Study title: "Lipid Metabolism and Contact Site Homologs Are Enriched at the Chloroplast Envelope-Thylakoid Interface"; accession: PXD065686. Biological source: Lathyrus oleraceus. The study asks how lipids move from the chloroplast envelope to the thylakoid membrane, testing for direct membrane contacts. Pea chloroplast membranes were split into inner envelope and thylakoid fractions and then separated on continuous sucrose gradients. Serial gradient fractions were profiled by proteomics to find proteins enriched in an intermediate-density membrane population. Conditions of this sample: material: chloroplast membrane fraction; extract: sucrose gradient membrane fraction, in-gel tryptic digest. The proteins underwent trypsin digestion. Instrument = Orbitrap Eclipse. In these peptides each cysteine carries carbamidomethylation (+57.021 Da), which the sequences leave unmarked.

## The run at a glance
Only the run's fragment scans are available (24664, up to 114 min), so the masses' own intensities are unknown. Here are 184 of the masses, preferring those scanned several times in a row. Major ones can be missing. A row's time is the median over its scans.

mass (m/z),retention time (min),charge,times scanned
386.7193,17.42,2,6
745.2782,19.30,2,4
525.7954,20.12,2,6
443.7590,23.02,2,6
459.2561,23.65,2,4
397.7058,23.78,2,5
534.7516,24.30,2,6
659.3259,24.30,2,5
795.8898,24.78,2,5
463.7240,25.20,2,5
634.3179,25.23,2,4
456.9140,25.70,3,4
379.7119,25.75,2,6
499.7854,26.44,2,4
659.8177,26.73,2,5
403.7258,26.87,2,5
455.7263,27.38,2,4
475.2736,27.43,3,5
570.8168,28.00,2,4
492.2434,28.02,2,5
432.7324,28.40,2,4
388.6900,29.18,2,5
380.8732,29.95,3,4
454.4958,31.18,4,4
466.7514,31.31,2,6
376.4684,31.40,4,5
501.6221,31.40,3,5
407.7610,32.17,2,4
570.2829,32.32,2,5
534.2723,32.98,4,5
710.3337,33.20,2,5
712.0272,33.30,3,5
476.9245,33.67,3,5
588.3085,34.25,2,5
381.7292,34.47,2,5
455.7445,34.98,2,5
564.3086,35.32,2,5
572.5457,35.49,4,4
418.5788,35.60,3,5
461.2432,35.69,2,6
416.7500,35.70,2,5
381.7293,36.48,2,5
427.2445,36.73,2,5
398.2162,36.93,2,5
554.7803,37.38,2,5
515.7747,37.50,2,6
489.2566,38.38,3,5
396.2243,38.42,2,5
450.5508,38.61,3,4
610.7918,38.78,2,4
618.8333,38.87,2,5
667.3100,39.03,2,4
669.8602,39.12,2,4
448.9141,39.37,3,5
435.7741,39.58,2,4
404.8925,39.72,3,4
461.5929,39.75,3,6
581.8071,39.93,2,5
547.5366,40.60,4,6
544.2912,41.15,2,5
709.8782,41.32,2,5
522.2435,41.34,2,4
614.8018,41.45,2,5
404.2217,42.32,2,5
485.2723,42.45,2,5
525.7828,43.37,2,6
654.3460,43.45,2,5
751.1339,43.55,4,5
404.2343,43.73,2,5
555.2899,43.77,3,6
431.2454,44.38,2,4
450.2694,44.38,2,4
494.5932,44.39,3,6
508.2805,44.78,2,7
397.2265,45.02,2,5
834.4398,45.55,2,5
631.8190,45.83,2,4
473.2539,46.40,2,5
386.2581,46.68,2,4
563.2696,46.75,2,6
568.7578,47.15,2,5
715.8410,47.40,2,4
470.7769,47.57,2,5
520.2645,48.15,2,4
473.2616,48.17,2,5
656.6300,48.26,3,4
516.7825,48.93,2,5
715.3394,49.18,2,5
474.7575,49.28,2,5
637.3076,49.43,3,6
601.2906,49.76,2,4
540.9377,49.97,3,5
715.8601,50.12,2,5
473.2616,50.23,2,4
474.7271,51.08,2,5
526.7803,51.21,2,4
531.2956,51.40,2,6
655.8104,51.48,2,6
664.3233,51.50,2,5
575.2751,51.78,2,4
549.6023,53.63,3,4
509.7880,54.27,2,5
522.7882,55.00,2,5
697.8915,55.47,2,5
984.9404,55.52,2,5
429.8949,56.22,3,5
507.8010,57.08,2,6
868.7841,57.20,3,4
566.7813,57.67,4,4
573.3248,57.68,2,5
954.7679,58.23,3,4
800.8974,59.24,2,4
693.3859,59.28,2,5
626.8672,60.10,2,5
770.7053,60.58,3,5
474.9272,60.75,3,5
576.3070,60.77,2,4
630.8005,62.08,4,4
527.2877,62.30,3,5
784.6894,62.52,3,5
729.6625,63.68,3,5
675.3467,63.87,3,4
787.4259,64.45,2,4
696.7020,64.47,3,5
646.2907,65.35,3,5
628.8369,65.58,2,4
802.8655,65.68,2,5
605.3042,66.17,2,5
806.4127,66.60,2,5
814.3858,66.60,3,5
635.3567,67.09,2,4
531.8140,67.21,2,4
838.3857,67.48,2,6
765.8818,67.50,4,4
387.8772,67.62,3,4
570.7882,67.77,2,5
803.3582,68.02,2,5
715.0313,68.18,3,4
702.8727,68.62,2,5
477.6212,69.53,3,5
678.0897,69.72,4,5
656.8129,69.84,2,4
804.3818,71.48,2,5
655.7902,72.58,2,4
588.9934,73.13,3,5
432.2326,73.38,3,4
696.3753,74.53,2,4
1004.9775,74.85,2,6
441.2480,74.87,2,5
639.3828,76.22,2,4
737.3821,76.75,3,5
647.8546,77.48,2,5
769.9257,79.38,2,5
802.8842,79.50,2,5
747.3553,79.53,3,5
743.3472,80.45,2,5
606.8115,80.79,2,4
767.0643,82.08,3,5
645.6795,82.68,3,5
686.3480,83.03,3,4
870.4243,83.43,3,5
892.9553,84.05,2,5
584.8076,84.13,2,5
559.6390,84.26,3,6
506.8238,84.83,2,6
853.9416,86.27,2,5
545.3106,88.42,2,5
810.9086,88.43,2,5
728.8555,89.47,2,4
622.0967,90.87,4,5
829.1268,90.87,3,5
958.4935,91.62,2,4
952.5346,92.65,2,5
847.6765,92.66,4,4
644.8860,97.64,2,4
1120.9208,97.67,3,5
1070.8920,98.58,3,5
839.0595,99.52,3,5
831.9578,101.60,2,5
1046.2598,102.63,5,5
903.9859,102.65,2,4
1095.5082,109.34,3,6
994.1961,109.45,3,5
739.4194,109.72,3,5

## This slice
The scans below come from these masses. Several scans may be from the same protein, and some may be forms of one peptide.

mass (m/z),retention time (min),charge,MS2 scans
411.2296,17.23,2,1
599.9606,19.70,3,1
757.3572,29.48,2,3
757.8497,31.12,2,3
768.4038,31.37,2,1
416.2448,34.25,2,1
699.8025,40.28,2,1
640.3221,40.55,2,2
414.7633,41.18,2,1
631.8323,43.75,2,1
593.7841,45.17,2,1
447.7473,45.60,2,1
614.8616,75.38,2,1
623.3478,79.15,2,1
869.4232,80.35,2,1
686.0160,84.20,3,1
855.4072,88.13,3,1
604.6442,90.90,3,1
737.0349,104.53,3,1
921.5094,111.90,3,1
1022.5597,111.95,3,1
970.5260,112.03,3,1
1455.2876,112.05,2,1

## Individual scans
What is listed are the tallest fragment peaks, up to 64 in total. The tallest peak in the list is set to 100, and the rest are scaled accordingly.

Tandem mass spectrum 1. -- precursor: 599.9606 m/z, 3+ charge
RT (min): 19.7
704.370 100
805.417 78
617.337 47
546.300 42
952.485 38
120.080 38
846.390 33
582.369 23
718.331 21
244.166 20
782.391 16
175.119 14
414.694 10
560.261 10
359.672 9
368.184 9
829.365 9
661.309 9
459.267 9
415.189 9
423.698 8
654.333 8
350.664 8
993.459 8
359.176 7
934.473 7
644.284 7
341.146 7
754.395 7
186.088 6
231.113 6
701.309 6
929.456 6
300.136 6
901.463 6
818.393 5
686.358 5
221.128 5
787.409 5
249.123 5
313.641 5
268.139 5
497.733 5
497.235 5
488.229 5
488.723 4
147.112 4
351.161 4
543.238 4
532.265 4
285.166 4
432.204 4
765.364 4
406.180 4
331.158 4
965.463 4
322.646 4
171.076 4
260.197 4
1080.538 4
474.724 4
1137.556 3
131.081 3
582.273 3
Leading candidate: QRM(+15.99)QTGQFTSASNAVR
Probability correct: 99%
Protein: S-adenosylmethionine carrier 1 (KIW84_071365, A0A9D4ZUQ4)
Ions assigned:
y7: 704.370
y8: 805.417
y6: 617.337
y5: 546.300
y9: 952.485
immonium F: 120.080
b7: 846.390
b6: 718.331
b7-CH4SO: 782.391
y1: 175.119
b7-H2O^2: 414.694
b4: 560.261
b6^2: 359.672
b7-NH3: 829.365
b5: 661.309
y4: 459.267
b7-NH3^2: 415.189
b7^2: 423.698
b6-CH4SO: 654.333
b6-H2O^2: 350.664
b8: 993.459
y9-H2O: 934.473
b5-NH3: 644.284
GQ internal: 186.088
FT-H2O internal: 231.113
b6-NH3: 701.309
b8-CH4SO: 929.456
a7: 818.393
y7-H2O: 686.358
FT-CO internal: 221.128
y8-H2O: 787.409
FT internal: 249.123
b2-NH3: 268.139
b8^2 iso1: 497.733
b8^2: 497.235
b8-H2O^2: 488.229
b8-NH3^2: 488.723
b4-NH3: 543.238
y10-NH3^2: 532.265
b2: 285.166
b3: 432.204
b5^2: 331.158
a8: 965.463
b5-NH3^2: 322.646
y10: 1080.538
y11: 1137.556
b10-H2O^2: 582.273

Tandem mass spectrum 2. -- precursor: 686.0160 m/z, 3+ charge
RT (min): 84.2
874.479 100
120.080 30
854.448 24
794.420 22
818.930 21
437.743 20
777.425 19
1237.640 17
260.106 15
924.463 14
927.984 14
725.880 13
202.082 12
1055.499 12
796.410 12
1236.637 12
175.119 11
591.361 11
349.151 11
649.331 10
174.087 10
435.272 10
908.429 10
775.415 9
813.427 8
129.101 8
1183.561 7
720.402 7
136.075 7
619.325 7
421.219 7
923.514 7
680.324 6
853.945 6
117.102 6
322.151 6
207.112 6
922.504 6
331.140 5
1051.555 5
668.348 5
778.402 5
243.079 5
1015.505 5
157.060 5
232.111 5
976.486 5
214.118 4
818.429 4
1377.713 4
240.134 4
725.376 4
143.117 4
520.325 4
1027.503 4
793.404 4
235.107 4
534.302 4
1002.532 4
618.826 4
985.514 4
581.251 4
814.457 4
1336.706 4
Leading candidate: NSFASVNVGQEKPFDFLR as its M+1 isotope
Probability correct: 99%
Protein: S-adenosylmethionine carrier 1 (KIW84_071365, A0A9D4ZUQ4)
Ions assigned:
immonium F: 120.080
y15^2 iso1: 854.448
y6: 794.420
y14^2 iso1: 818.930
y10 iso1: 1237.640
y12^2 iso1: 725.880
b2: 202.082
y10: 1236.637
y1: 175.119
b3: 349.151
a2: 174.087
y3: 435.272
y10^2 iso1: 619.325
y7 iso1: 923.514
y15^2: 853.945
y7: 922.504
b3-H2O: 331.140
y8: 1051.555
y11^2: 668.348
y14^2: 818.429
y12^2: 725.376
y10^2: 618.826

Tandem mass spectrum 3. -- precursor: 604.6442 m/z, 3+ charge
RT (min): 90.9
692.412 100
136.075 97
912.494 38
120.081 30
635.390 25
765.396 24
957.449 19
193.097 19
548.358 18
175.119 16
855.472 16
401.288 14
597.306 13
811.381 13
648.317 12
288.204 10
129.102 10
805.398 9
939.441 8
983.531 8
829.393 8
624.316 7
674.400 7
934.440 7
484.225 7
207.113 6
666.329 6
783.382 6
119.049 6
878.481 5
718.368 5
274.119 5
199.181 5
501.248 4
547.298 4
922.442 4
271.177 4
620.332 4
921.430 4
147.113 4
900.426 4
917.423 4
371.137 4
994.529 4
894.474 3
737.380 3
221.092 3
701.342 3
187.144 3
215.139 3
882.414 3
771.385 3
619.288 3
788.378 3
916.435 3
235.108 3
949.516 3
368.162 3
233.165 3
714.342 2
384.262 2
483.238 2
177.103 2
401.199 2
Leading candidate: EGFKGFYAGYGSFLLR
Probability correct: 99%
Protein: S-adenosylmethionine carrier 1 (KIW84_071365, A0A9D4ZUQ4)
Ions assigned:
y6: 692.412
immonium Y: 136.075
y8: 912.494
immonium F: 120.081
y5: 635.390
b9: 957.449
GY-CO internal: 193.097
y4: 548.358
y1: 175.119
y7: 855.472
y3: 401.288
b7-H2O: 811.381
b6-H2O: 648.317
y2: 288.204
b9-H2O: 939.441
y9: 983.531
b7: 829.393
y6-H2O: 674.400
YA-CO internal: 207.113
b6: 666.329
b5-H2O: 501.248
y2-NH3: 271.177
b8: 900.426
GY internal: 221.092
b8-H2O: 882.414
YA internal: 235.108
GFY internal: 368.162
y3-NH3: 384.262

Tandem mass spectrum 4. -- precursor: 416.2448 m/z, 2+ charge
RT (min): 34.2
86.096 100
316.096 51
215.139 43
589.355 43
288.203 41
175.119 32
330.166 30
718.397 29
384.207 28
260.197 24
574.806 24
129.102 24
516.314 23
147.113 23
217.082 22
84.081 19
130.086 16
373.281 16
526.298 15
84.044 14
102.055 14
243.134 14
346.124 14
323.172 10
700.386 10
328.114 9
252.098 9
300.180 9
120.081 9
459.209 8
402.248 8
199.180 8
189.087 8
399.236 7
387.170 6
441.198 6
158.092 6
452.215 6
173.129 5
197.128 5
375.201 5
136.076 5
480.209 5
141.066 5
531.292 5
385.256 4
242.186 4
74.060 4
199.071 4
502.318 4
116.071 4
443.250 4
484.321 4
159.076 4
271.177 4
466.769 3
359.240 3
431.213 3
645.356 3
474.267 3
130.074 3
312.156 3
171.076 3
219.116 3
Leading candidate: LESELLK
Probability correct: 99%
Protein: VDE lipocalin domain-containing protein (KIW84_071368, A0A9D4VIM2)
Ions assigned:
immonium L/I: 86.096
a2: 215.139
y5: 589.355
b3: 330.166
y6: 718.397
y2: 260.197
y1-H2O: 129.102
y1: 147.113
ES internal: 217.082
immonium K-NH3: 84.081
y1-NH3: 130.086
y3: 373.281
immonium E-H2O: 84.044
immonium E: 102.055
b2: 243.134
ESE internal: 346.124
y6-H2O: 700.386
ESE-H2O internal: 328.114
b4: 459.209
ES-CO internal: 189.087
b4-H2O: 441.198
y2-H2O: 242.186
ES-H2O internal: 199.071
y4: 502.318
SELL internal: 443.250
a4: 431.213
b3-H2O: 312.156

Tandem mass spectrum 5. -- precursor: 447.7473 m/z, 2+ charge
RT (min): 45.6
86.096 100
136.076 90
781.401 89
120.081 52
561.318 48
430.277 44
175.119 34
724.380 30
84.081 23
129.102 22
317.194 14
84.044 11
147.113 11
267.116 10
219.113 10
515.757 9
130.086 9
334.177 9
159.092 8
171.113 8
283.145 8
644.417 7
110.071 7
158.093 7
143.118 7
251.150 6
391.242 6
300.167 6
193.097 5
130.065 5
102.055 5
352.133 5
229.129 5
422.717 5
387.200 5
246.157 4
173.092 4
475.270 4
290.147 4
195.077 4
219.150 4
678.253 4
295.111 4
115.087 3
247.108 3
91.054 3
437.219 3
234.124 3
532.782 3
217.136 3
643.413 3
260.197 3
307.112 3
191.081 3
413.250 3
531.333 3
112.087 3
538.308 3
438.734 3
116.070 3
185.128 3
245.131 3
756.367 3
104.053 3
Leading candidate: IGYMLAAR
Probability correct: 99%
Protein: S-adenosylmethionine carrier 1 (KIW84_071365, A0A9D4ZUQ4)
Ions assigned:
immonium L/I: 86.096
immonium Y: 136.076
y7: 781.401
y5: 561.318
y4: 430.277
y1: 175.119
y6: 724.380
y3: 317.194
YM-CO internal: 267.116
b3: 334.177
b2: 171.113
y1-NH3: 158.093
a2: 143.118
y3-NH3: 300.167
GYM internal: 352.133
y2-NH3: 229.129
y2: 246.157
YM internal: 295.111
ML-CO internal: 217.136
y4-NH3: 413.250
immonium R-NH3: 112.087
LA internal: 185.128
ML internal: 245.131
immonium M: 104.053

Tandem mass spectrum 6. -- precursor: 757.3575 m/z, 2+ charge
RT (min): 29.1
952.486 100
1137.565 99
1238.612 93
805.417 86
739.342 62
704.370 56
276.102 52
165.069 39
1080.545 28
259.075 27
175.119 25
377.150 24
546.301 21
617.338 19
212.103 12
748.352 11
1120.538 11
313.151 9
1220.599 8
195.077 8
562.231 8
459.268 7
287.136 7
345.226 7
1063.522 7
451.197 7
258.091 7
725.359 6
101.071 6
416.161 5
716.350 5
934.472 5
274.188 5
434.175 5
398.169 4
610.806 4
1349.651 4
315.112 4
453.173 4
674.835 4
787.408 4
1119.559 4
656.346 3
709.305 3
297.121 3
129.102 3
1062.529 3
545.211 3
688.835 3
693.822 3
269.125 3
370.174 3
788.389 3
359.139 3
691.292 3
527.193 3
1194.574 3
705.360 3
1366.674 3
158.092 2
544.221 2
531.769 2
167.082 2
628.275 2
Relative to scan 1, the neutral mass is about 284.16 Da lighter. Shared peaks include scan 1's y4, y5, y6, y7, y8, y9, y10 and y11. Shifted by that mass: scan 1's b4 to 276.102 (b2 here), b5 to 377.150 (b3 here), b6 to 434.175 (b4 here), b7 to 562.231 (b5 here), b8 to 709.305 (b6 here).
Leading candidate: M(+15.99)QTGQFTSASNAVR
Probability correct: 99%
Protein: S-adenosylmethionine carrier 1 (KIW84_071365, A0A9D4ZUQ4)
Ions assigned:
y9: 952.486
y11: 1137.565
y12: 1238.612
y8: 805.417
y7: 704.370
b2: 276.102
y10: 1080.545
b2-NH3: 259.075
y1: 175.119
b3: 377.150
y5: 546.301
y6: 617.338
b2-CH4SO: 212.103
parent-H2O^2: 748.352
y11-NH3: 1120.538
b3-CH4SO: 313.151
y12-H2O: 1220.599
b5: 562.231
y4: 459.268
QTG internal: 287.136
y3: 345.226
y10-NH3: 1063.522
b2-H2O: 258.091
parent-CH4SO^2: 725.359
immonium Q: 101.071
b4-H2O: 416.161
y9-H2O: 934.472
y2: 274.188
b4: 434.175
y12-H2O^2: 610.806
y13-NH3: 1349.651
y13-H2O^2: 674.835
y8-H2O: 787.408
y11-H2O: 1119.559
b6: 709.305
y10-H2O: 1062.529
QTG-H2O internal: 269.125
b4-CH4SO: 370.174
y8-NH3: 788.389
b3-H2O: 359.139
b6-H2O: 691.292
y13: 1366.674
y1-NH3: 158.092
b5-H2O: 544.221
y10-H2O^2: 531.769

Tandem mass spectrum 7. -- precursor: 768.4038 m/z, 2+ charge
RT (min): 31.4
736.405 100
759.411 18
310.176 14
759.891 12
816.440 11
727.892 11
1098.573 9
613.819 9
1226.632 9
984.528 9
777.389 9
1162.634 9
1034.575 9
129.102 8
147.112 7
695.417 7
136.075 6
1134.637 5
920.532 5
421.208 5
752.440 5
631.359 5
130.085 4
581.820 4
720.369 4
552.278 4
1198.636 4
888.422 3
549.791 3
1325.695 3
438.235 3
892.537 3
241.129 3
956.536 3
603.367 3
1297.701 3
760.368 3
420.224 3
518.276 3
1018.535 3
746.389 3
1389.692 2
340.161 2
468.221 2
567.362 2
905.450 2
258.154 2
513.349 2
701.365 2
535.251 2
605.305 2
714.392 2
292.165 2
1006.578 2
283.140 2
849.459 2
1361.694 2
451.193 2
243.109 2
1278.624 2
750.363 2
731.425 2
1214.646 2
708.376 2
Leading candidate: TRLM(+15.99)IQGPANQYK
Probability correct: 99%
Protein: S-adenosylmethionine carrier 1 (KIW84_071365, A0A9D4ZUQ4)
Ions assigned:
parent-CH4SO^2: 736.405
y2: 310.176
parent-NH3^2: 759.891
b7: 816.440
b10: 1098.573
b11^2: 613.819
b11: 1226.632
b9: 984.528
y7: 777.389
b11-CH4SO: 1162.634
b10-CH4SO: 1034.575
y1-H2O: 129.102
y1: 147.112
b6-CH4SO: 695.417
immonium Y: 136.075
b9-CH4SO: 920.532
y3-NH3: 421.208
b7-CH4SO: 752.440
b5: 631.359
y1-NH3: 130.085
y6: 720.369
y4: 552.278
a11: 1198.636
y8-NH3: 888.422
b10^2: 549.791
b12-CH4SO: 1325.695
y3: 438.235
b2-NH3: 241.129
a9: 956.536
a5: 603.367
y7-NH3: 760.368
y3-H2O: 420.224
b4: 518.276
y9: 1018.535
b12: 1389.692
GPAN internal: 340.161
b5-CH4SO: 567.362
y8: 905.450
b2: 258.154
y4-NH3: 535.251
b11-NH3^2: 605.305
y2-H2O: 292.165
QGP internal: 283.140
a12: 1361.694
NQ internal: 243.109
y11-CH4SO: 1214.646

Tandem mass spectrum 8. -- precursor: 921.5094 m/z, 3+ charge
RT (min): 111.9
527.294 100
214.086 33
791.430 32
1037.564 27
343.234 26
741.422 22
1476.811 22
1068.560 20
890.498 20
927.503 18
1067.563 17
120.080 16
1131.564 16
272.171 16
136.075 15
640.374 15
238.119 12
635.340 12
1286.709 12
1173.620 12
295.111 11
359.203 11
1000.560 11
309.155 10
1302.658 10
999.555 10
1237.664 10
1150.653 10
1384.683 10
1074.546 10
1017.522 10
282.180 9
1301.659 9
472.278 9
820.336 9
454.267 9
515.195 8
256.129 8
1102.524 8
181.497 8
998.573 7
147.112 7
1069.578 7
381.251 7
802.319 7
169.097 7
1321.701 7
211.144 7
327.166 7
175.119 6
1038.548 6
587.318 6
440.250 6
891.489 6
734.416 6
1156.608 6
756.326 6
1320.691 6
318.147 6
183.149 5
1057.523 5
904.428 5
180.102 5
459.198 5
Leading candidate: GLYSGLAGNLAGVLPASALFVGVYEPVK
Probability correct: 90%
Protein: S-adenosylmethionine carrier 1 (KIW84_071365, A0A9D4ZUQ4)
Ions assigned:
y7: 791.430
y9: 1037.564
y3: 343.234
y14: 1476.811
y8: 890.498
immonium F: 120.080
immonium Y: 136.075
PAS-H2O internal: 238.119
y5: 635.340
b14: 1286.709
b13: 1173.620
y10: 1150.653
b12: 1074.546
b11: 1017.522
LPA internal: 282.180
y4: 472.278
y4-H2O: 454.267
PAS internal: 256.129
y1: 147.112
VLPA internal: 381.251
PASA internal: 327.166
PASALF internal: 587.318
PASAL internal: 440.250
y6: 734.416
b13-NH3: 1156.608
b12-NH3: 1057.523

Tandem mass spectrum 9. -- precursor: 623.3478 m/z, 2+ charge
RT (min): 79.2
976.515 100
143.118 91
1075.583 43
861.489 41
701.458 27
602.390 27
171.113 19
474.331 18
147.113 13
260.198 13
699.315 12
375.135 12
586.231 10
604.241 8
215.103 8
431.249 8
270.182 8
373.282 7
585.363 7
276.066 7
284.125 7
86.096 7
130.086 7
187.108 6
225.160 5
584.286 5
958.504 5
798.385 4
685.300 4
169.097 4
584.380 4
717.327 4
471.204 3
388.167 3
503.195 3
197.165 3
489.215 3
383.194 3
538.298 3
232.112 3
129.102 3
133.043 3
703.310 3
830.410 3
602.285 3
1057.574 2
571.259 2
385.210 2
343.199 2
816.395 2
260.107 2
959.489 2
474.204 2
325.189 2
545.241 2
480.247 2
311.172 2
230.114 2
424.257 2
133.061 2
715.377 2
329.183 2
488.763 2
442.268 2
Leading candidate: GIVDCVQTIIK
Probability correct: 99%
Protein: S-adenosylmethionine carrier 1 (KIW84_071365, A0A9D4ZUQ4)
Ions assigned:
y8: 976.515
a2: 143.118
y9: 1075.583
y7: 861.489
y6: 701.458
y5: 602.390
b2: 171.113
y4: 474.331
y1: 147.113
y2: 260.198
VDC internal: 375.135
VD internal: 215.103
y7^2: 431.249
b3: 270.182
y3: 373.282
y5-NH3: 585.363
DC internal: 276.066
immonium L/I: 86.096
y1-NH3: 130.086
VD-CO internal: 187.108
y8-H2O: 958.504
y5-H2O: 584.380
CVQ internal: 388.167
DCVQ internal: 503.195
CVQT internal: 489.215
y9^2: 538.298
CV-CO internal: 232.112
y1-H2O: 129.102
immonium C(cam): 133.043
y9-H2O: 1057.574
b4: 385.210
QTI internal: 343.199
CV internal: 260.107
y8-NH3: 959.489
VDCV internal: 474.204
QTI-H2O internal: 325.189
b5: 545.241
y8-NH3^2: 480.247
VQT-H2O internal: 311.172
QT internal: 230.114
VQT internal: 329.183
y8^2: 488.763
VQTI internal: 442.268

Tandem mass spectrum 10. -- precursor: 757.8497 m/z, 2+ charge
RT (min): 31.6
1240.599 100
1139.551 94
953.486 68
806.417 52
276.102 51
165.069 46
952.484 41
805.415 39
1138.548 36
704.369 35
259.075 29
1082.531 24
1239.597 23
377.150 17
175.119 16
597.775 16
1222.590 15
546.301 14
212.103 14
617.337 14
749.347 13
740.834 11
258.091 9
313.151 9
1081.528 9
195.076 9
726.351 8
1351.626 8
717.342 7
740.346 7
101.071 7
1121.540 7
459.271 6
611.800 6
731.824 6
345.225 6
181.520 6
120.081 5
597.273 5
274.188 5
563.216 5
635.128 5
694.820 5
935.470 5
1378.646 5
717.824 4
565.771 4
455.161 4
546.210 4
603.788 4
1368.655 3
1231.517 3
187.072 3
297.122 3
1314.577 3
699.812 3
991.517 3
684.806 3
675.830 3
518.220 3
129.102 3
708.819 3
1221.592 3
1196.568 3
Compared with scan 6, this peptide measures about 0.98 Da heavier. Recurring here: scan 6's y2, y3, y4, y5, y6, y7, y8 and y9. Shifted by that mass: that scan's b5 to 563.216, y10 to 1081.528, y11 to 1138.548, y12 to 1239.597.
Leading candidate: M(+15.99)QTGQ(+0.98)FTSASNAVR
Probability correct: 99%
Protein: S-adenosylmethionine carrier 1 (KIW84_071365, A0A9D4ZUQ4)
Ions assigned:
b2: 276.102
y9: 952.484
y8: 805.415
y11: 1138.548
y7: 704.369
b2-NH3: 259.075
y12: 1239.597
b3: 377.150
y1: 175.119
y5: 546.301
b2-CH4SO: 212.103
y6: 617.337
b2-H2O: 258.091
b3-CH4SO: 313.151
y10: 1081.528
immonium Q: 101.071
y4: 459.271
y3: 345.225
immonium F: 120.081
y2: 274.188
b5: 563.216
GQ(+0.98) internal: 187.072
y12-H2O: 1221.592

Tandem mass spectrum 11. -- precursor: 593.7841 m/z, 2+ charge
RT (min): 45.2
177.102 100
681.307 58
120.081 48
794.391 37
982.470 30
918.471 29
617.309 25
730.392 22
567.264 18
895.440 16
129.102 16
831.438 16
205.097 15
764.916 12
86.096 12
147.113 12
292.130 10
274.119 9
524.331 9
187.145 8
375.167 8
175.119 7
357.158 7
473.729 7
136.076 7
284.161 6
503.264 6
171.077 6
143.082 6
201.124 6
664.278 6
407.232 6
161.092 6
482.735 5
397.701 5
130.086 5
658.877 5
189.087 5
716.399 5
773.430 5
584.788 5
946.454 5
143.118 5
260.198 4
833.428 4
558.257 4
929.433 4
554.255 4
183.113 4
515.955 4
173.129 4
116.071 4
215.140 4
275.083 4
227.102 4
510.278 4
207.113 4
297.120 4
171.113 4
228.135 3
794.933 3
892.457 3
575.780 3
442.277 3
Leading candidate: GFSTLNCM(+15.99)LK
Probability correct: 99%
Protein: VDE lipocalin domain-containing protein (KIW84_071368, A0A9D4VIM2)
Ions assigned:
a2: 177.102
y5: 681.307
immonium F: 120.081
y6: 794.391
y8: 982.470
y8-CH4SO: 918.471
y5-CH4SO: 617.309
y6-CH4SO: 730.392
y4: 567.264
y7: 895.440
y1-H2O: 129.102
y7-CH4SO: 831.438
b2: 205.097
immonium L/I: 86.096
y1: 147.113
b3: 292.130
b3-H2O: 274.119
TL-CO internal: 187.145
b4-H2O: 375.167
y4-CH4SO: 503.264
ST-H2O internal: 171.077
y5-NH3: 664.278
y3: 407.232
ST-CO internal: 161.092
y8-H2O^2: 482.735
y6^2: 397.701
y1-NH3: 130.086
ST internal: 189.087
y2: 260.198
TL internal: 215.140
NC internal: 275.083
LN internal: 228.135

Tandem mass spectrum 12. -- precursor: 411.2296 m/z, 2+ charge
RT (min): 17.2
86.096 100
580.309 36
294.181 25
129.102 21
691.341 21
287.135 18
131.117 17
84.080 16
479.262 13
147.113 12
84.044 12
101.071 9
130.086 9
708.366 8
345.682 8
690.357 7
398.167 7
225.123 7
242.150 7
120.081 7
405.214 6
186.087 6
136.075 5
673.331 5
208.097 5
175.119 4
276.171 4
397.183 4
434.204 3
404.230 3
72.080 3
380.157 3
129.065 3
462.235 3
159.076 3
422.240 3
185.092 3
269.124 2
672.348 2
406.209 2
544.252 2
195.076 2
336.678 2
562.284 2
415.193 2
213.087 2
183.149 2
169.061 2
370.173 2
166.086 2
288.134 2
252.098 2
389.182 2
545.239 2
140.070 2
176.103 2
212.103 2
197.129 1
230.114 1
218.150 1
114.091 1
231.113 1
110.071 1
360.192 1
Leading candidate: IQTGQFK
Probability correct: 99%
Protein: a variant or close relative of S-adenosylmethionine carrier 1 (KIW84_071365, A0A9D4ZUQ4)
Ions assigned:
immonium L/I: 86.096
y5: 580.309
y2: 294.181
y1-H2O: 129.102
y6-NH3: 691.341
QTG internal: 287.135
immonium K-NH3: 84.080
y4: 479.262
y1: 147.113
immonium Q-NH3: 84.044
immonium Q: 101.071
y1-NH3: 130.086
y6: 708.366
y6-H2O^2: 345.682
y6-H2O: 690.357
b2-NH3: 225.123
b2: 242.150
immonium F: 120.081
y3-NH3: 405.214
GQ internal: 186.087
y2-H2O: 276.171
TGQF internal: 434.204
y3-H2O: 404.230
y4-NH3: 462.235
TG internal: 159.076
y3: 422.240
QTG-H2O internal: 269.124
QTGQ internal: 415.193
QT-H2O internal: 212.103
QT internal: 230.114

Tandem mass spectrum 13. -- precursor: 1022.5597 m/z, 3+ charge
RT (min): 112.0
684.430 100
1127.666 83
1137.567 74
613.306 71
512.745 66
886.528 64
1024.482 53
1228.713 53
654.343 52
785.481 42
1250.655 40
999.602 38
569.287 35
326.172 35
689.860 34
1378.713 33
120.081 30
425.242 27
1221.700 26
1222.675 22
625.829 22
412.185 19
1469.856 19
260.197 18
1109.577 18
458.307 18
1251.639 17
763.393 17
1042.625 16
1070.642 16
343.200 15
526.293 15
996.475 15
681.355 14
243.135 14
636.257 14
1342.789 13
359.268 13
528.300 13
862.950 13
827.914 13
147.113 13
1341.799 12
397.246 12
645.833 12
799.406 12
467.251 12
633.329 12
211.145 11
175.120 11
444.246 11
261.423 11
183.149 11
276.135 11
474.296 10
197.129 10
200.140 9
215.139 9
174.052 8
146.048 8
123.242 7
Leading candidate: RNLNDPENAIIGAFAGALTGAITTPLDVIK
Probability correct: 99%
Protein: S-adenosylmethionine carrier 1 (KIW84_071365, A0A9D4ZUQ4)
Ions assigned:
y6: 684.430
y11: 1127.666
b10: 1137.567
b5: 613.306
b9^2: 512.745
y8: 886.528
b9: 1024.482
y12: 1228.713
b12^2: 654.343
y7: 785.481
b11: 1250.655
y9: 999.602
b10^2: 569.287
PLD internal: 326.172
b13^2: 689.860
b13: 1378.713
immonium F: 120.081
PLDV internal: 425.242
b11^2: 625.829
PENA internal: 412.185
y15: 1469.856
y2: 260.197
a10: 1109.577
b14^2: 763.393
y10: 1070.642
GALT internal: 343.200
b13-NH3^2: 681.355
y3: 359.268
b17^2: 862.950
y1: 147.113
y13: 1341.799
b12-NH3^2: 645.833
PL internal: 211.145
PL-CO internal: 183.149
GAF internal: 276.135
y4: 474.296
LT-H2O internal: 197.129
LT internal: 215.139

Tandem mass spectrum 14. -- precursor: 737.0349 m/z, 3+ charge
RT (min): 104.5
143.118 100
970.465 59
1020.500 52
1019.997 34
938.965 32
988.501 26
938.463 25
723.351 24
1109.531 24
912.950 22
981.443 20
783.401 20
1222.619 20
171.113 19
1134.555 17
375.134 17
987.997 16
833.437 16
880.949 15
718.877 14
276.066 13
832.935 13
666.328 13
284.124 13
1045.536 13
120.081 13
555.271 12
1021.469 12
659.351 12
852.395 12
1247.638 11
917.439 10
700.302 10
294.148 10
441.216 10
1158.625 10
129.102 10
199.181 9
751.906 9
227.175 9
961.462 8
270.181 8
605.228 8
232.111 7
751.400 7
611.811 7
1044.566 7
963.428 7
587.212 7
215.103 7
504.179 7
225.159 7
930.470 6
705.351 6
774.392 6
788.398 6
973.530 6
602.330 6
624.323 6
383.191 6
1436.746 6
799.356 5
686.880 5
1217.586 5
Against scan 9, the neutral mass is about 963.40 Da heavier. The peaks in common include scan 9's b2 and b3. Moved by the same mass, divided by the ion's charge: scan 9's y7^2 to 912.950 (y16^2 here), y8^2 to 970.465 (y17^2 here), y9^2 to 1019.997 (y18^2 here).
Leading candidate: GIVDCVQ(+0.98)TIIKEEGPGAFM(+15.99)K
Probability correct: 99%
Protein: S-adenosylmethionine carrier 1 (KIW84_071365, A0A9D4ZUQ4)
Ions assigned:
a2: 143.118
y17^2: 970.465
y18^2 iso1: 1020.500
y18^2: 1019.997
y17-CH4SO^2 iso1: 938.965
y18-CH4SO^2 iso1: 988.501
y17-CH4SO^2: 938.463
y7: 723.351
y10: 1109.531
y16^2: 912.950
y9: 981.443
y14^2: 783.401
y11: 1222.619
b2: 171.113
VDC internal: 375.134
y18-CH4SO^2: 987.997
y15^2 iso1: 833.437
y16-CH4SO^2: 880.949
y13^2: 718.877
DC internal: 276.066
y15^2: 832.935
y6: 666.328
EGP internal: 284.124
y10-CH4SO: 1045.536
immonium F: 120.081
y10^2: 555.271
y12-H2O^2: 659.351
y8: 852.395
y9-CH4SO: 917.439
y2: 294.148
y3: 441.216
y11-CH4SO: 1158.625
y1-H2O: 129.102
II-CO internal: 199.181
y14-CH4SO^2 iso1: 751.906
II internal: 227.175
y17-H2O^2: 961.462
b3: 270.181
y14-CH4SO^2: 751.400
y11^2: 611.811
y9-H2O: 963.428
VD internal: 215.103
DCVQ(+0.98) internal: 504.179
y14-H2O^2: 774.392
y8-CH4SO: 788.398
y6-CH4SO: 602.330
y13: 1436.746
y13-CH4SO^2: 686.880

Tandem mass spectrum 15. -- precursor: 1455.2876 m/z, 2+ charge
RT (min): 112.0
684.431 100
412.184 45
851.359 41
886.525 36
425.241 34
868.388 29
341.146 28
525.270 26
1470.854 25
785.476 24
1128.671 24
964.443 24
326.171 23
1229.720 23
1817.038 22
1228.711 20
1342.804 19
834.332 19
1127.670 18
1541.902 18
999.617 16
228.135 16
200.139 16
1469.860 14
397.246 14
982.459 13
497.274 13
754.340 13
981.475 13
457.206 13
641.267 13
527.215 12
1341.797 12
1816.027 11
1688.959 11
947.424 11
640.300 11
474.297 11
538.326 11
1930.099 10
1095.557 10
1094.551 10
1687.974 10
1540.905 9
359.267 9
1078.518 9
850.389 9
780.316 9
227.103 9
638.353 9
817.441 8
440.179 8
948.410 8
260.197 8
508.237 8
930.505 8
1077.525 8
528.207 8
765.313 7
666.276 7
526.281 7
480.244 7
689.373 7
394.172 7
Against scan 13, the neutral mass is about 156.10 Da lighter. Recurring here: that scan's y6, y7, y8, y9, y11, y12, y13 and y15. Moved by the same mass: that scan's b5 to 457.206 (b4 here), b9 to 868.388 (b8 here), b10 to 981.475 (b9 here), b11 to 1094.551 (b10 here).
Leading candidate: NLNDPENAIIGAFAGALTGAITTPLDVIK
Probability correct: 99%
Protein: S-adenosylmethionine carrier 1 (KIW84_071365, A0A9D4ZUQ4)
Ions assigned:
y6: 684.431
PENA internal: 412.184
b8-NH3: 851.359
y8: 886.525
PLDV internal: 425.241
b8: 868.388
PEN internal: 341.146
PENAI internal: 525.270
y7: 785.476
y11 iso1: 1128.671
b9-NH3: 964.443
PLD internal: 326.171
y12 iso1: 1229.720
y19 iso1: 1817.038
y12: 1228.711
y13 iso1: 1342.804
y11: 1127.670
y9: 999.617
b2: 228.135
a2: 200.139
y15: 1469.860
b9: 981.475
b4: 457.206
y13: 1341.797
y19: 1816.027
y4: 474.297
PLDVI internal: 538.326
b10 iso1: 1095.557
b10: 1094.551
y17: 1687.974
y16: 1540.905
y3: 359.267
b7-NH3: 780.316
PE internal: 227.103
PENAII internal: 638.353
b4-NH3: 440.179
y2: 260.197
b10-NH3: 1077.525
b6-NH3: 666.276

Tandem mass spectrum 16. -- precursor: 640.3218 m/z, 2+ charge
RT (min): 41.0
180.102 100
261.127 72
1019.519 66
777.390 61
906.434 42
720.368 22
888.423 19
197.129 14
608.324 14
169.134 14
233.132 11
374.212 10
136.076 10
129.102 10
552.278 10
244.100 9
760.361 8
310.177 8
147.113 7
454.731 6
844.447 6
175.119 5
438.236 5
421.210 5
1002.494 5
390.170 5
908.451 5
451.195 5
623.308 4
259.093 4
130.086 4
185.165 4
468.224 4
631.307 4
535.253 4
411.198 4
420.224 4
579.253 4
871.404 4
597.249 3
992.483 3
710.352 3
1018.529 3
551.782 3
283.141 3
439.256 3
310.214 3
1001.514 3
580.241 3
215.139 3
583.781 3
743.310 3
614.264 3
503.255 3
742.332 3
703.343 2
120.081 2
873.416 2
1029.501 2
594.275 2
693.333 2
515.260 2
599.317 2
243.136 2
Compared with scan 7, this peptide measures about 256.16 Da lighter. The peaks in common include scan 7's y1, y2, y3, y4, y6 and y7.
Leading candidate: LM(+15.99)IQ(+0.98)GPANQYK
Probability correct: 99%
Protein: S-adenosylmethionine carrier 1 (KIW84_071365, A0A9D4ZUQ4)
Ions assigned:
b2: 261.127
y9: 1019.519
y7: 777.390
y8: 906.434
y6: 720.368
b2-CH4SO: 197.129
parent-CH4SO^2: 608.324
a2: 233.132
b3: 374.212
immonium Y: 136.076
y1-H2O: 129.102
y4: 552.278
y7-NH3: 760.361
y2: 310.177
y1: 147.113
y3: 438.236
y3-NH3: 421.210
y9-NH3: 1002.494
M(+15.99)IQ(+0.98) internal: 390.170
y1-NH3: 130.086
y4-NH3: 535.253
PANQ internal: 411.198
y3-H2O: 420.224
b7-H2O: 710.352
y10-CH4SO^2: 551.782
PAN internal: 283.141
b4-CH4SO: 439.256
b3-CH4SO: 310.214
IQ(+0.98)-CO internal: 215.139
y10^2: 583.781
b4: 503.255
y6-NH3: 703.343
IQ(+0.98) internal: 243.136

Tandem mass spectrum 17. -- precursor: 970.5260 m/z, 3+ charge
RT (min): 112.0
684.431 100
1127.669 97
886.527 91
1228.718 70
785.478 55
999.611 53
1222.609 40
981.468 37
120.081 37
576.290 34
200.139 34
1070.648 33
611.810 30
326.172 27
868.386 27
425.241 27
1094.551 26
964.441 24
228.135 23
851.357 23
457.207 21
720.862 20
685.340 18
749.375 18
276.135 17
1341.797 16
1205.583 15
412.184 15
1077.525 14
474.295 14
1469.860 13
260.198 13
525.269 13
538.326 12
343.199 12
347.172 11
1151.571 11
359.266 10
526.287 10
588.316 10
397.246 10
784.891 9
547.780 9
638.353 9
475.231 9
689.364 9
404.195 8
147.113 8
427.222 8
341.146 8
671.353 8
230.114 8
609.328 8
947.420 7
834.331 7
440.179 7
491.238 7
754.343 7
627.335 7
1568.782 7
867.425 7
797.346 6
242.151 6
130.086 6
Same neutral mass as scan 15, in a different charge state and at about the same time. Recurring here: that scan's y6, y7, y8, y9, y11, y12, y13 and y15.
Leading candidate: NLNDPENAIIGAFAGALTGAITTPLDVIK
Probability correct: 99%
Protein: S-adenosylmethionine carrier 1 (KIW84_071365, A0A9D4ZUQ4)
Ions assigned:
y6: 684.431
y11: 1127.669
y8: 886.527
y12: 1228.718
y7: 785.478
y9: 999.611
b12: 1222.609
b9: 981.468
immonium F: 120.081
a2: 200.139
y10: 1070.648
PLD internal: 326.172
b8: 868.386
PLDV internal: 425.241
b10: 1094.551
b9-NH3: 964.441
b2: 228.135
b8-NH3: 851.357
b4: 457.207
GAF internal: 276.135
y13: 1341.797
b12-NH3: 1205.583
PENA internal: 412.184
b10-NH3: 1077.525
y4: 474.295
y15: 1469.860
y2: 260.198
PENAI internal: 525.269
PLDVI internal: 538.326
GALT internal: 343.199
GAFA internal: 347.172
b11: 1151.571
y3: 359.266
PENAII internal: 638.353
y1: 147.113
TPLD internal: 427.222
PEN internal: 341.146
TGA internal: 230.114
b4-NH3: 440.179
b16: 1568.782
b7: 797.346
IGA internal: 242.151
y1-NH3: 130.086

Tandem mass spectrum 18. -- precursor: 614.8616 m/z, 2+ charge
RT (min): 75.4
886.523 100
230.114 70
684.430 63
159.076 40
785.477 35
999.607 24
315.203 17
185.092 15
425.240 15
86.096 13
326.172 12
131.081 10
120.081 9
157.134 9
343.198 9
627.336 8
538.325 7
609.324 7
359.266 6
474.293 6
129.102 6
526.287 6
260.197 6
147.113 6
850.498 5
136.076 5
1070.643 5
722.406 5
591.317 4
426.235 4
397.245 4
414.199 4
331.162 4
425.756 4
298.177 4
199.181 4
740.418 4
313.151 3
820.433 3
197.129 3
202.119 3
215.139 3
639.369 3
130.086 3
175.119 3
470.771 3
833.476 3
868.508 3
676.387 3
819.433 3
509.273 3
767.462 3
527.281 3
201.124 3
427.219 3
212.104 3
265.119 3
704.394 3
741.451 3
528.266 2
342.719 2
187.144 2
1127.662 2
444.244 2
Against scan 17, this peptide measures about 1680.85 Da lighter. Shared peaks include scan 17's y3, y4, y6, y7, y8, y9, y10 and y11.
Leading candidate: TGAITTPLDVIK
Probability correct: 99%
Protein: S-adenosylmethionine carrier 1 (KIW84_071365, A0A9D4ZUQ4)
Ions assigned:
y8: 886.523
b3: 230.114
y6: 684.430
b2: 159.076
y7: 785.477
y9: 999.607
a4: 315.203
PLDV internal: 425.240
immonium L/I: 86.096
PLD internal: 326.172
a2: 131.081
b4: 343.198
PLDVI internal: 538.325
y3: 359.266
y4: 474.293
y1-H2O: 129.102
y2: 260.197
y1: 147.113
y10: 1070.643
b5-H2O: 426.235
IT-H2O internal: 197.129
a3: 202.119
IT internal: 215.139
y1-NH3: 130.086
y8-H2O: 868.508
y7-H2O: 767.462
b6-H2O: 527.281
TPLD internal: 427.219
b3-H2O: 212.104
y6^2: 342.719
IT-CO internal: 187.144
y11: 1127.662
b5: 444.244

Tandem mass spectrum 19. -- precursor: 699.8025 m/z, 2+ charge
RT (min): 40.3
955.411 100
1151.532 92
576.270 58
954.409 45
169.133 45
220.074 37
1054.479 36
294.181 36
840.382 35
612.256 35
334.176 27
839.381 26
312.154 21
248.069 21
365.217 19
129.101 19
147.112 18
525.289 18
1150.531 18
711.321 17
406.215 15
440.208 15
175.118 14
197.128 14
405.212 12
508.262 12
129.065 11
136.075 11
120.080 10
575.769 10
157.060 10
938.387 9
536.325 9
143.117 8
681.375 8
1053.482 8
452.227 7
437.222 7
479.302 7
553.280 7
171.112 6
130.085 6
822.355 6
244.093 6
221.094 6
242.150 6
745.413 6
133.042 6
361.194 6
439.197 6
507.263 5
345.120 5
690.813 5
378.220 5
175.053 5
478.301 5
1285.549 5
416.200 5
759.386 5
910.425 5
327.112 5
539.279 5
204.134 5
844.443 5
Leading candidate: CSPVDQVCNYR as its M+1 isotope
Probability correct: 99%
Protein: VDE lipocalin domain-containing protein (KIW84_071368, A0A9D4VIM2)
Ions assigned:
y7 iso1: 955.411
y9 iso1: 1151.532
y9^2 iso1: 576.270
y7: 954.409
a2: 220.074
y8 iso1: 1054.479
y6 iso1: 840.382
y4: 612.256
y6: 839.381
PVD internal: 312.154
b2: 248.069
y9: 1150.531
y5: 711.321
y1: 175.118
immonium Y: 136.075
y9^2: 575.769
y8: 1053.482
y3: 452.227
y6-NH3: 822.355
a1: 133.042
b3: 345.120
b3-H2O: 327.112
PVDQV internal: 539.279

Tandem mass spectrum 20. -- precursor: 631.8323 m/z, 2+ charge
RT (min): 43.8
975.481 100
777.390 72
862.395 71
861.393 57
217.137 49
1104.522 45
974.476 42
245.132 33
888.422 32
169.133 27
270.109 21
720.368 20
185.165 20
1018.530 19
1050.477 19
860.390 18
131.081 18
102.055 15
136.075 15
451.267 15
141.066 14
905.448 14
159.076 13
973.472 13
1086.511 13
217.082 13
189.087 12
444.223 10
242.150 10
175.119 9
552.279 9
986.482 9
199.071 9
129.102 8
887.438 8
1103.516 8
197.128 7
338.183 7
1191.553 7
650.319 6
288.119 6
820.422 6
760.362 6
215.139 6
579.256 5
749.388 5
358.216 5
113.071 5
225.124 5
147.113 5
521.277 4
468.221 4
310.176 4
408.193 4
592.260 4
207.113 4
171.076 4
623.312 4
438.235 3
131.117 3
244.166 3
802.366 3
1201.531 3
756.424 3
Relative to scan 16, this peptide measures about 16.98 Da lighter. Recurring here: that scan's y1, y2, y3, y4, y6 and y7.
Leading candidate: LMIQGPANQYK
Probability correct: 99%
Protein: S-adenosylmethionine carrier 1 (KIW84_071365, A0A9D4ZUQ4)
Ions assigned:
y7: 777.390
a2: 217.137
b2: 245.132
y8-NH3: 888.422
y6: 720.368
y9: 1018.530
immonium Y: 136.075
y8: 905.448
y4: 552.279
y1-H2O: 129.102
y7-NH3: 760.362
b3: 358.216
y1: 147.113
y2: 310.176
y5: 623.312
y3: 438.235

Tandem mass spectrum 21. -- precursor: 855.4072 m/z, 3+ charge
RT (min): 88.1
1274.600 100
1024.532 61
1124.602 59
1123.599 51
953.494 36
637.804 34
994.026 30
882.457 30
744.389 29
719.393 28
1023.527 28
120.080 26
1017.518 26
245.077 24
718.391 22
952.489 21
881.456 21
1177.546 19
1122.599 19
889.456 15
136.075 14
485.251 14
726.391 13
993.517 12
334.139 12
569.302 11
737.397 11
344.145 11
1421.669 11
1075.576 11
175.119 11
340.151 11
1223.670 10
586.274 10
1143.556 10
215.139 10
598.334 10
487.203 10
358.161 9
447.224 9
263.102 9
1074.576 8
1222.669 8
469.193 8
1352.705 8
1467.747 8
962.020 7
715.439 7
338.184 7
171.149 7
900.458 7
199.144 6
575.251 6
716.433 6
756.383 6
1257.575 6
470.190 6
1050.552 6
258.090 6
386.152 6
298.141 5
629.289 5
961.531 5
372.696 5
Leading candidate: VVAGQNPAYDQFPCQYQLFYR
Probability correct: 99%
Protein: VDE lipocalin domain-containing protein (KIW84_071368, A0A9D4VIM2)
Ions assigned:
y9: 1274.600
y9^2: 637.804
b9-H2O: 882.457
b8-H2O: 719.393
immonium F: 120.080
y7: 1017.518
y8: 1177.546
y6: 889.456
immonium Y: 136.075
y3: 485.251
y5: 726.391
b6: 569.302
b8: 737.397
y10: 1421.669
y1: 175.119
b11: 1143.556
y4: 598.334
y2: 338.184
a2: 171.149
b9: 900.458
b2: 199.144
y9-NH3: 1257.575
PCQ internal: 386.152
y9-NH3^2: 629.289

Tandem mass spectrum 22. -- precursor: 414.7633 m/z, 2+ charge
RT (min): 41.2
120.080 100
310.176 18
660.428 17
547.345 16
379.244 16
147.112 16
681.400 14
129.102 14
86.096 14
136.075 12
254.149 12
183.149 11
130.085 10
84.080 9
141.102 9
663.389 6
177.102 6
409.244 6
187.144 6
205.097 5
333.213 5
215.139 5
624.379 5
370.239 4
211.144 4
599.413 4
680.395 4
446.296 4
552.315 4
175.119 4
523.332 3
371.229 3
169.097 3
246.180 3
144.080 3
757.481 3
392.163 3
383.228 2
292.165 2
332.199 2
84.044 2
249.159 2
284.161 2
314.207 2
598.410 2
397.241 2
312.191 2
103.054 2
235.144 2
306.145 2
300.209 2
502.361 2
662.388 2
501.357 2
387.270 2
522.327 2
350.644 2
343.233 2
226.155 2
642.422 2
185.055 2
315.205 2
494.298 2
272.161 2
Leading candidate: APLTLSVK
Probability correct: 99%
Protein: S-adenosylmethionine carrier 1 (KIW84_071365, A0A9D4ZUQ4)
Ions assigned:
y6: 660.428
y5: 547.345
y7^2: 379.244
y1: 147.112
y1-H2O: 129.102
immonium L/I: 86.096
y1-NH3: 130.085
immonium K-NH3: 84.080
a2: 141.102
y3: 333.213
y4-NH3^2: 215.139
y7-H2O^2: 370.239
y4: 446.296
b2: 169.097
y2: 246.180
y7: 757.481
b4: 383.228
PLT internal: 312.191
y6-H2O: 642.422
y3-H2O: 315.205
Likely interfering peptide: FGTLVYK (2+, m/z 414.24): b2 205.097, b3 306.145, y2 310.176, y3 409.244, y4 522.327, y6 680.395

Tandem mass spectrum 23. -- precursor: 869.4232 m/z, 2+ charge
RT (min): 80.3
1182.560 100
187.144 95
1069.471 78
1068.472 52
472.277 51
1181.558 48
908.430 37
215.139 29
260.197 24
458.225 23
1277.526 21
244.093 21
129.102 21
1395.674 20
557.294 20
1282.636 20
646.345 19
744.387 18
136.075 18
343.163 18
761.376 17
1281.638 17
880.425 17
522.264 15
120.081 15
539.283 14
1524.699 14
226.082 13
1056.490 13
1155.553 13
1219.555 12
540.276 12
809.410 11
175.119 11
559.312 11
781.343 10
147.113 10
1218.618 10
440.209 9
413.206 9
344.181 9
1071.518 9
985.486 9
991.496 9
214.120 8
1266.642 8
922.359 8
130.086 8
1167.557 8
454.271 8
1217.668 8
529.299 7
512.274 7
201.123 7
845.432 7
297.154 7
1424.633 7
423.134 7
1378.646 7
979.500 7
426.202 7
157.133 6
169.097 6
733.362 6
Leading candidate: TIENVICFDSSPDLK
Probability correct: 99%
Protein: VDE lipocalin domain-containing protein (KIW84_071368, A0A9D4VIM2)
Ions assigned:
a2: 187.144
y9: 1068.472
y4: 472.277
y10: 1181.558
y8: 908.430
b2: 215.139
y2: 260.197
b4: 458.225
EN internal: 244.093
y1-H2O: 129.102
b5: 557.294
y6: 646.345
ENV internal: 343.163
y7: 761.376
immonium F: 120.081
b5-H2O: 539.283
EN-H2O internal: 226.082
b5-NH3: 540.276
y5: 559.312
y1: 147.113
b4-H2O: 440.209
SPDL internal: 413.206
b3: 344.181
NV internal: 214.120
y1-NH3: 130.086
y4-H2O: 454.271
a5: 529.299
CFD internal: 423.134

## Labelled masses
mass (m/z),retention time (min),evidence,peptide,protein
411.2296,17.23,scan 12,IQTGQFK,a variant or close relative of S-adenosylmethionine carrier 1 (A0A9D4ZUQ4)
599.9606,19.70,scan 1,QRM(+15.99)QTGQFTSASNAVR,S-adenosylmethionine carrier 1 (A0A9D4ZUQ4)
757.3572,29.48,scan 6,M(+15.99)QTGQFTSASNAVR,S-adenosylmethionine carrier 1 (A0A9D4ZUQ4)
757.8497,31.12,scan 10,M(+15.99)QTGQ(+0.98)FTSASNAVR,S-adenosylmethionine carrier 1 (A0A9D4ZUQ4)
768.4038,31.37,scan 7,TRLM(+15.99)IQGPANQYK,S-adenosylmethionine carrier 1 (A0A9D4ZUQ4)
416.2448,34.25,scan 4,LESELLK,VDE lipocalin domain-containing protein (A0A9D4VIM2)
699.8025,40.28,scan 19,CSPVDQVCNYR as its M+1 isotope,VDE lipocalin domain-containing protein (A0A9D4VIM2)
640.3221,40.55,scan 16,LM(+15.99)IQ(+0.98)GPANQYK,S-adenosylmethionine carrier 1 (A0A9D4ZUQ4)
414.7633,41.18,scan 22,APLTLSVK,S-adenosylmethionine carrier 1 (A0A9D4ZUQ4)
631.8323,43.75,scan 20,LMIQGPANQYK,S-adenosylmethionine carrier 1 (A0A9D4ZUQ4)
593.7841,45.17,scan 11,GFSTLNCM(+15.99)LK,VDE lipocalin domain-containing protein (A0A9D4VIM2)
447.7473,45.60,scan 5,IGYMLAAR,S-adenosylmethionine carrier 1 (A0A9D4ZUQ4)
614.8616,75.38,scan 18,TGAITTPLDVIK,S-adenosylmethionine carrier 1 (A0A9D4ZUQ4)
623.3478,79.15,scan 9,GIVDCVQTIIK,S-adenosylmethionine carrier 1 (A0A9D4ZUQ4)
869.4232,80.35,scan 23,TIENVICFDSSPDLK,VDE lipocalin domain-containing protein (A0A9D4VIM2)
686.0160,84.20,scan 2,NSFASVNVGQEKPFDFLR as its M+1 isotope,S-adenosylmethionine carrier 1 (A0A9D4ZUQ4)
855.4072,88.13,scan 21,VVAGQNPAYDQFPCQYQLFYR,VDE lipocalin domain-containing protein (A0A9D4VIM2)
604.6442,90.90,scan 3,EGFKGFYAGYGSFLLR,S-adenosylmethionine carrier 1 (A0A9D4ZUQ4)
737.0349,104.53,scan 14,GIVDCVQ(+0.98)TIIKEEGPGAFM(+15.99)K,S-adenosylmethionine carrier 1 (A0A9D4ZUQ4)
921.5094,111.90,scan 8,GLYSGLAGNLAGVLPASALFVGVYEPVK,S-adenosylmethionine carrier 1 (A0A9D4ZUQ4)
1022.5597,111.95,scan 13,RNLNDPENAIIGAFAGALTGAITTPLDVIK,S-adenosylmethionine carrier 1 (A0A9D4ZUQ4)
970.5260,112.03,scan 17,NLNDPENAIIGAFAGALTGAITTPLDVIK,S-adenosylmethionine carrier 1 (A0A9D4ZUQ4)
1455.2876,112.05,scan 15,NLNDPENAIIGAFAGALTGAITTPLDVIK,S-adenosylmethionine carrier 1 (A0A9D4ZUQ4)

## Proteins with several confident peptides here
- Scans 1, 2, 3, 5, 6, 7, 8, 9, 10, 12, 13, 14, 15, 16, 17, 18, 20 and 22: 15 peptides of S-adenosylmethionine carrier 1 (KIW84_071365, A0A9D4ZUQ4) or of its close relatives.
- Scans 4, 11, 19, 21 and 23: 5 peptides of VDE lipocalin domain-containing protein (KIW84_071368, A0A9D4VIM2). These scans cover residues 138-144, 168-182, 258-267, 292-302 and 371-391 of its 543 residues.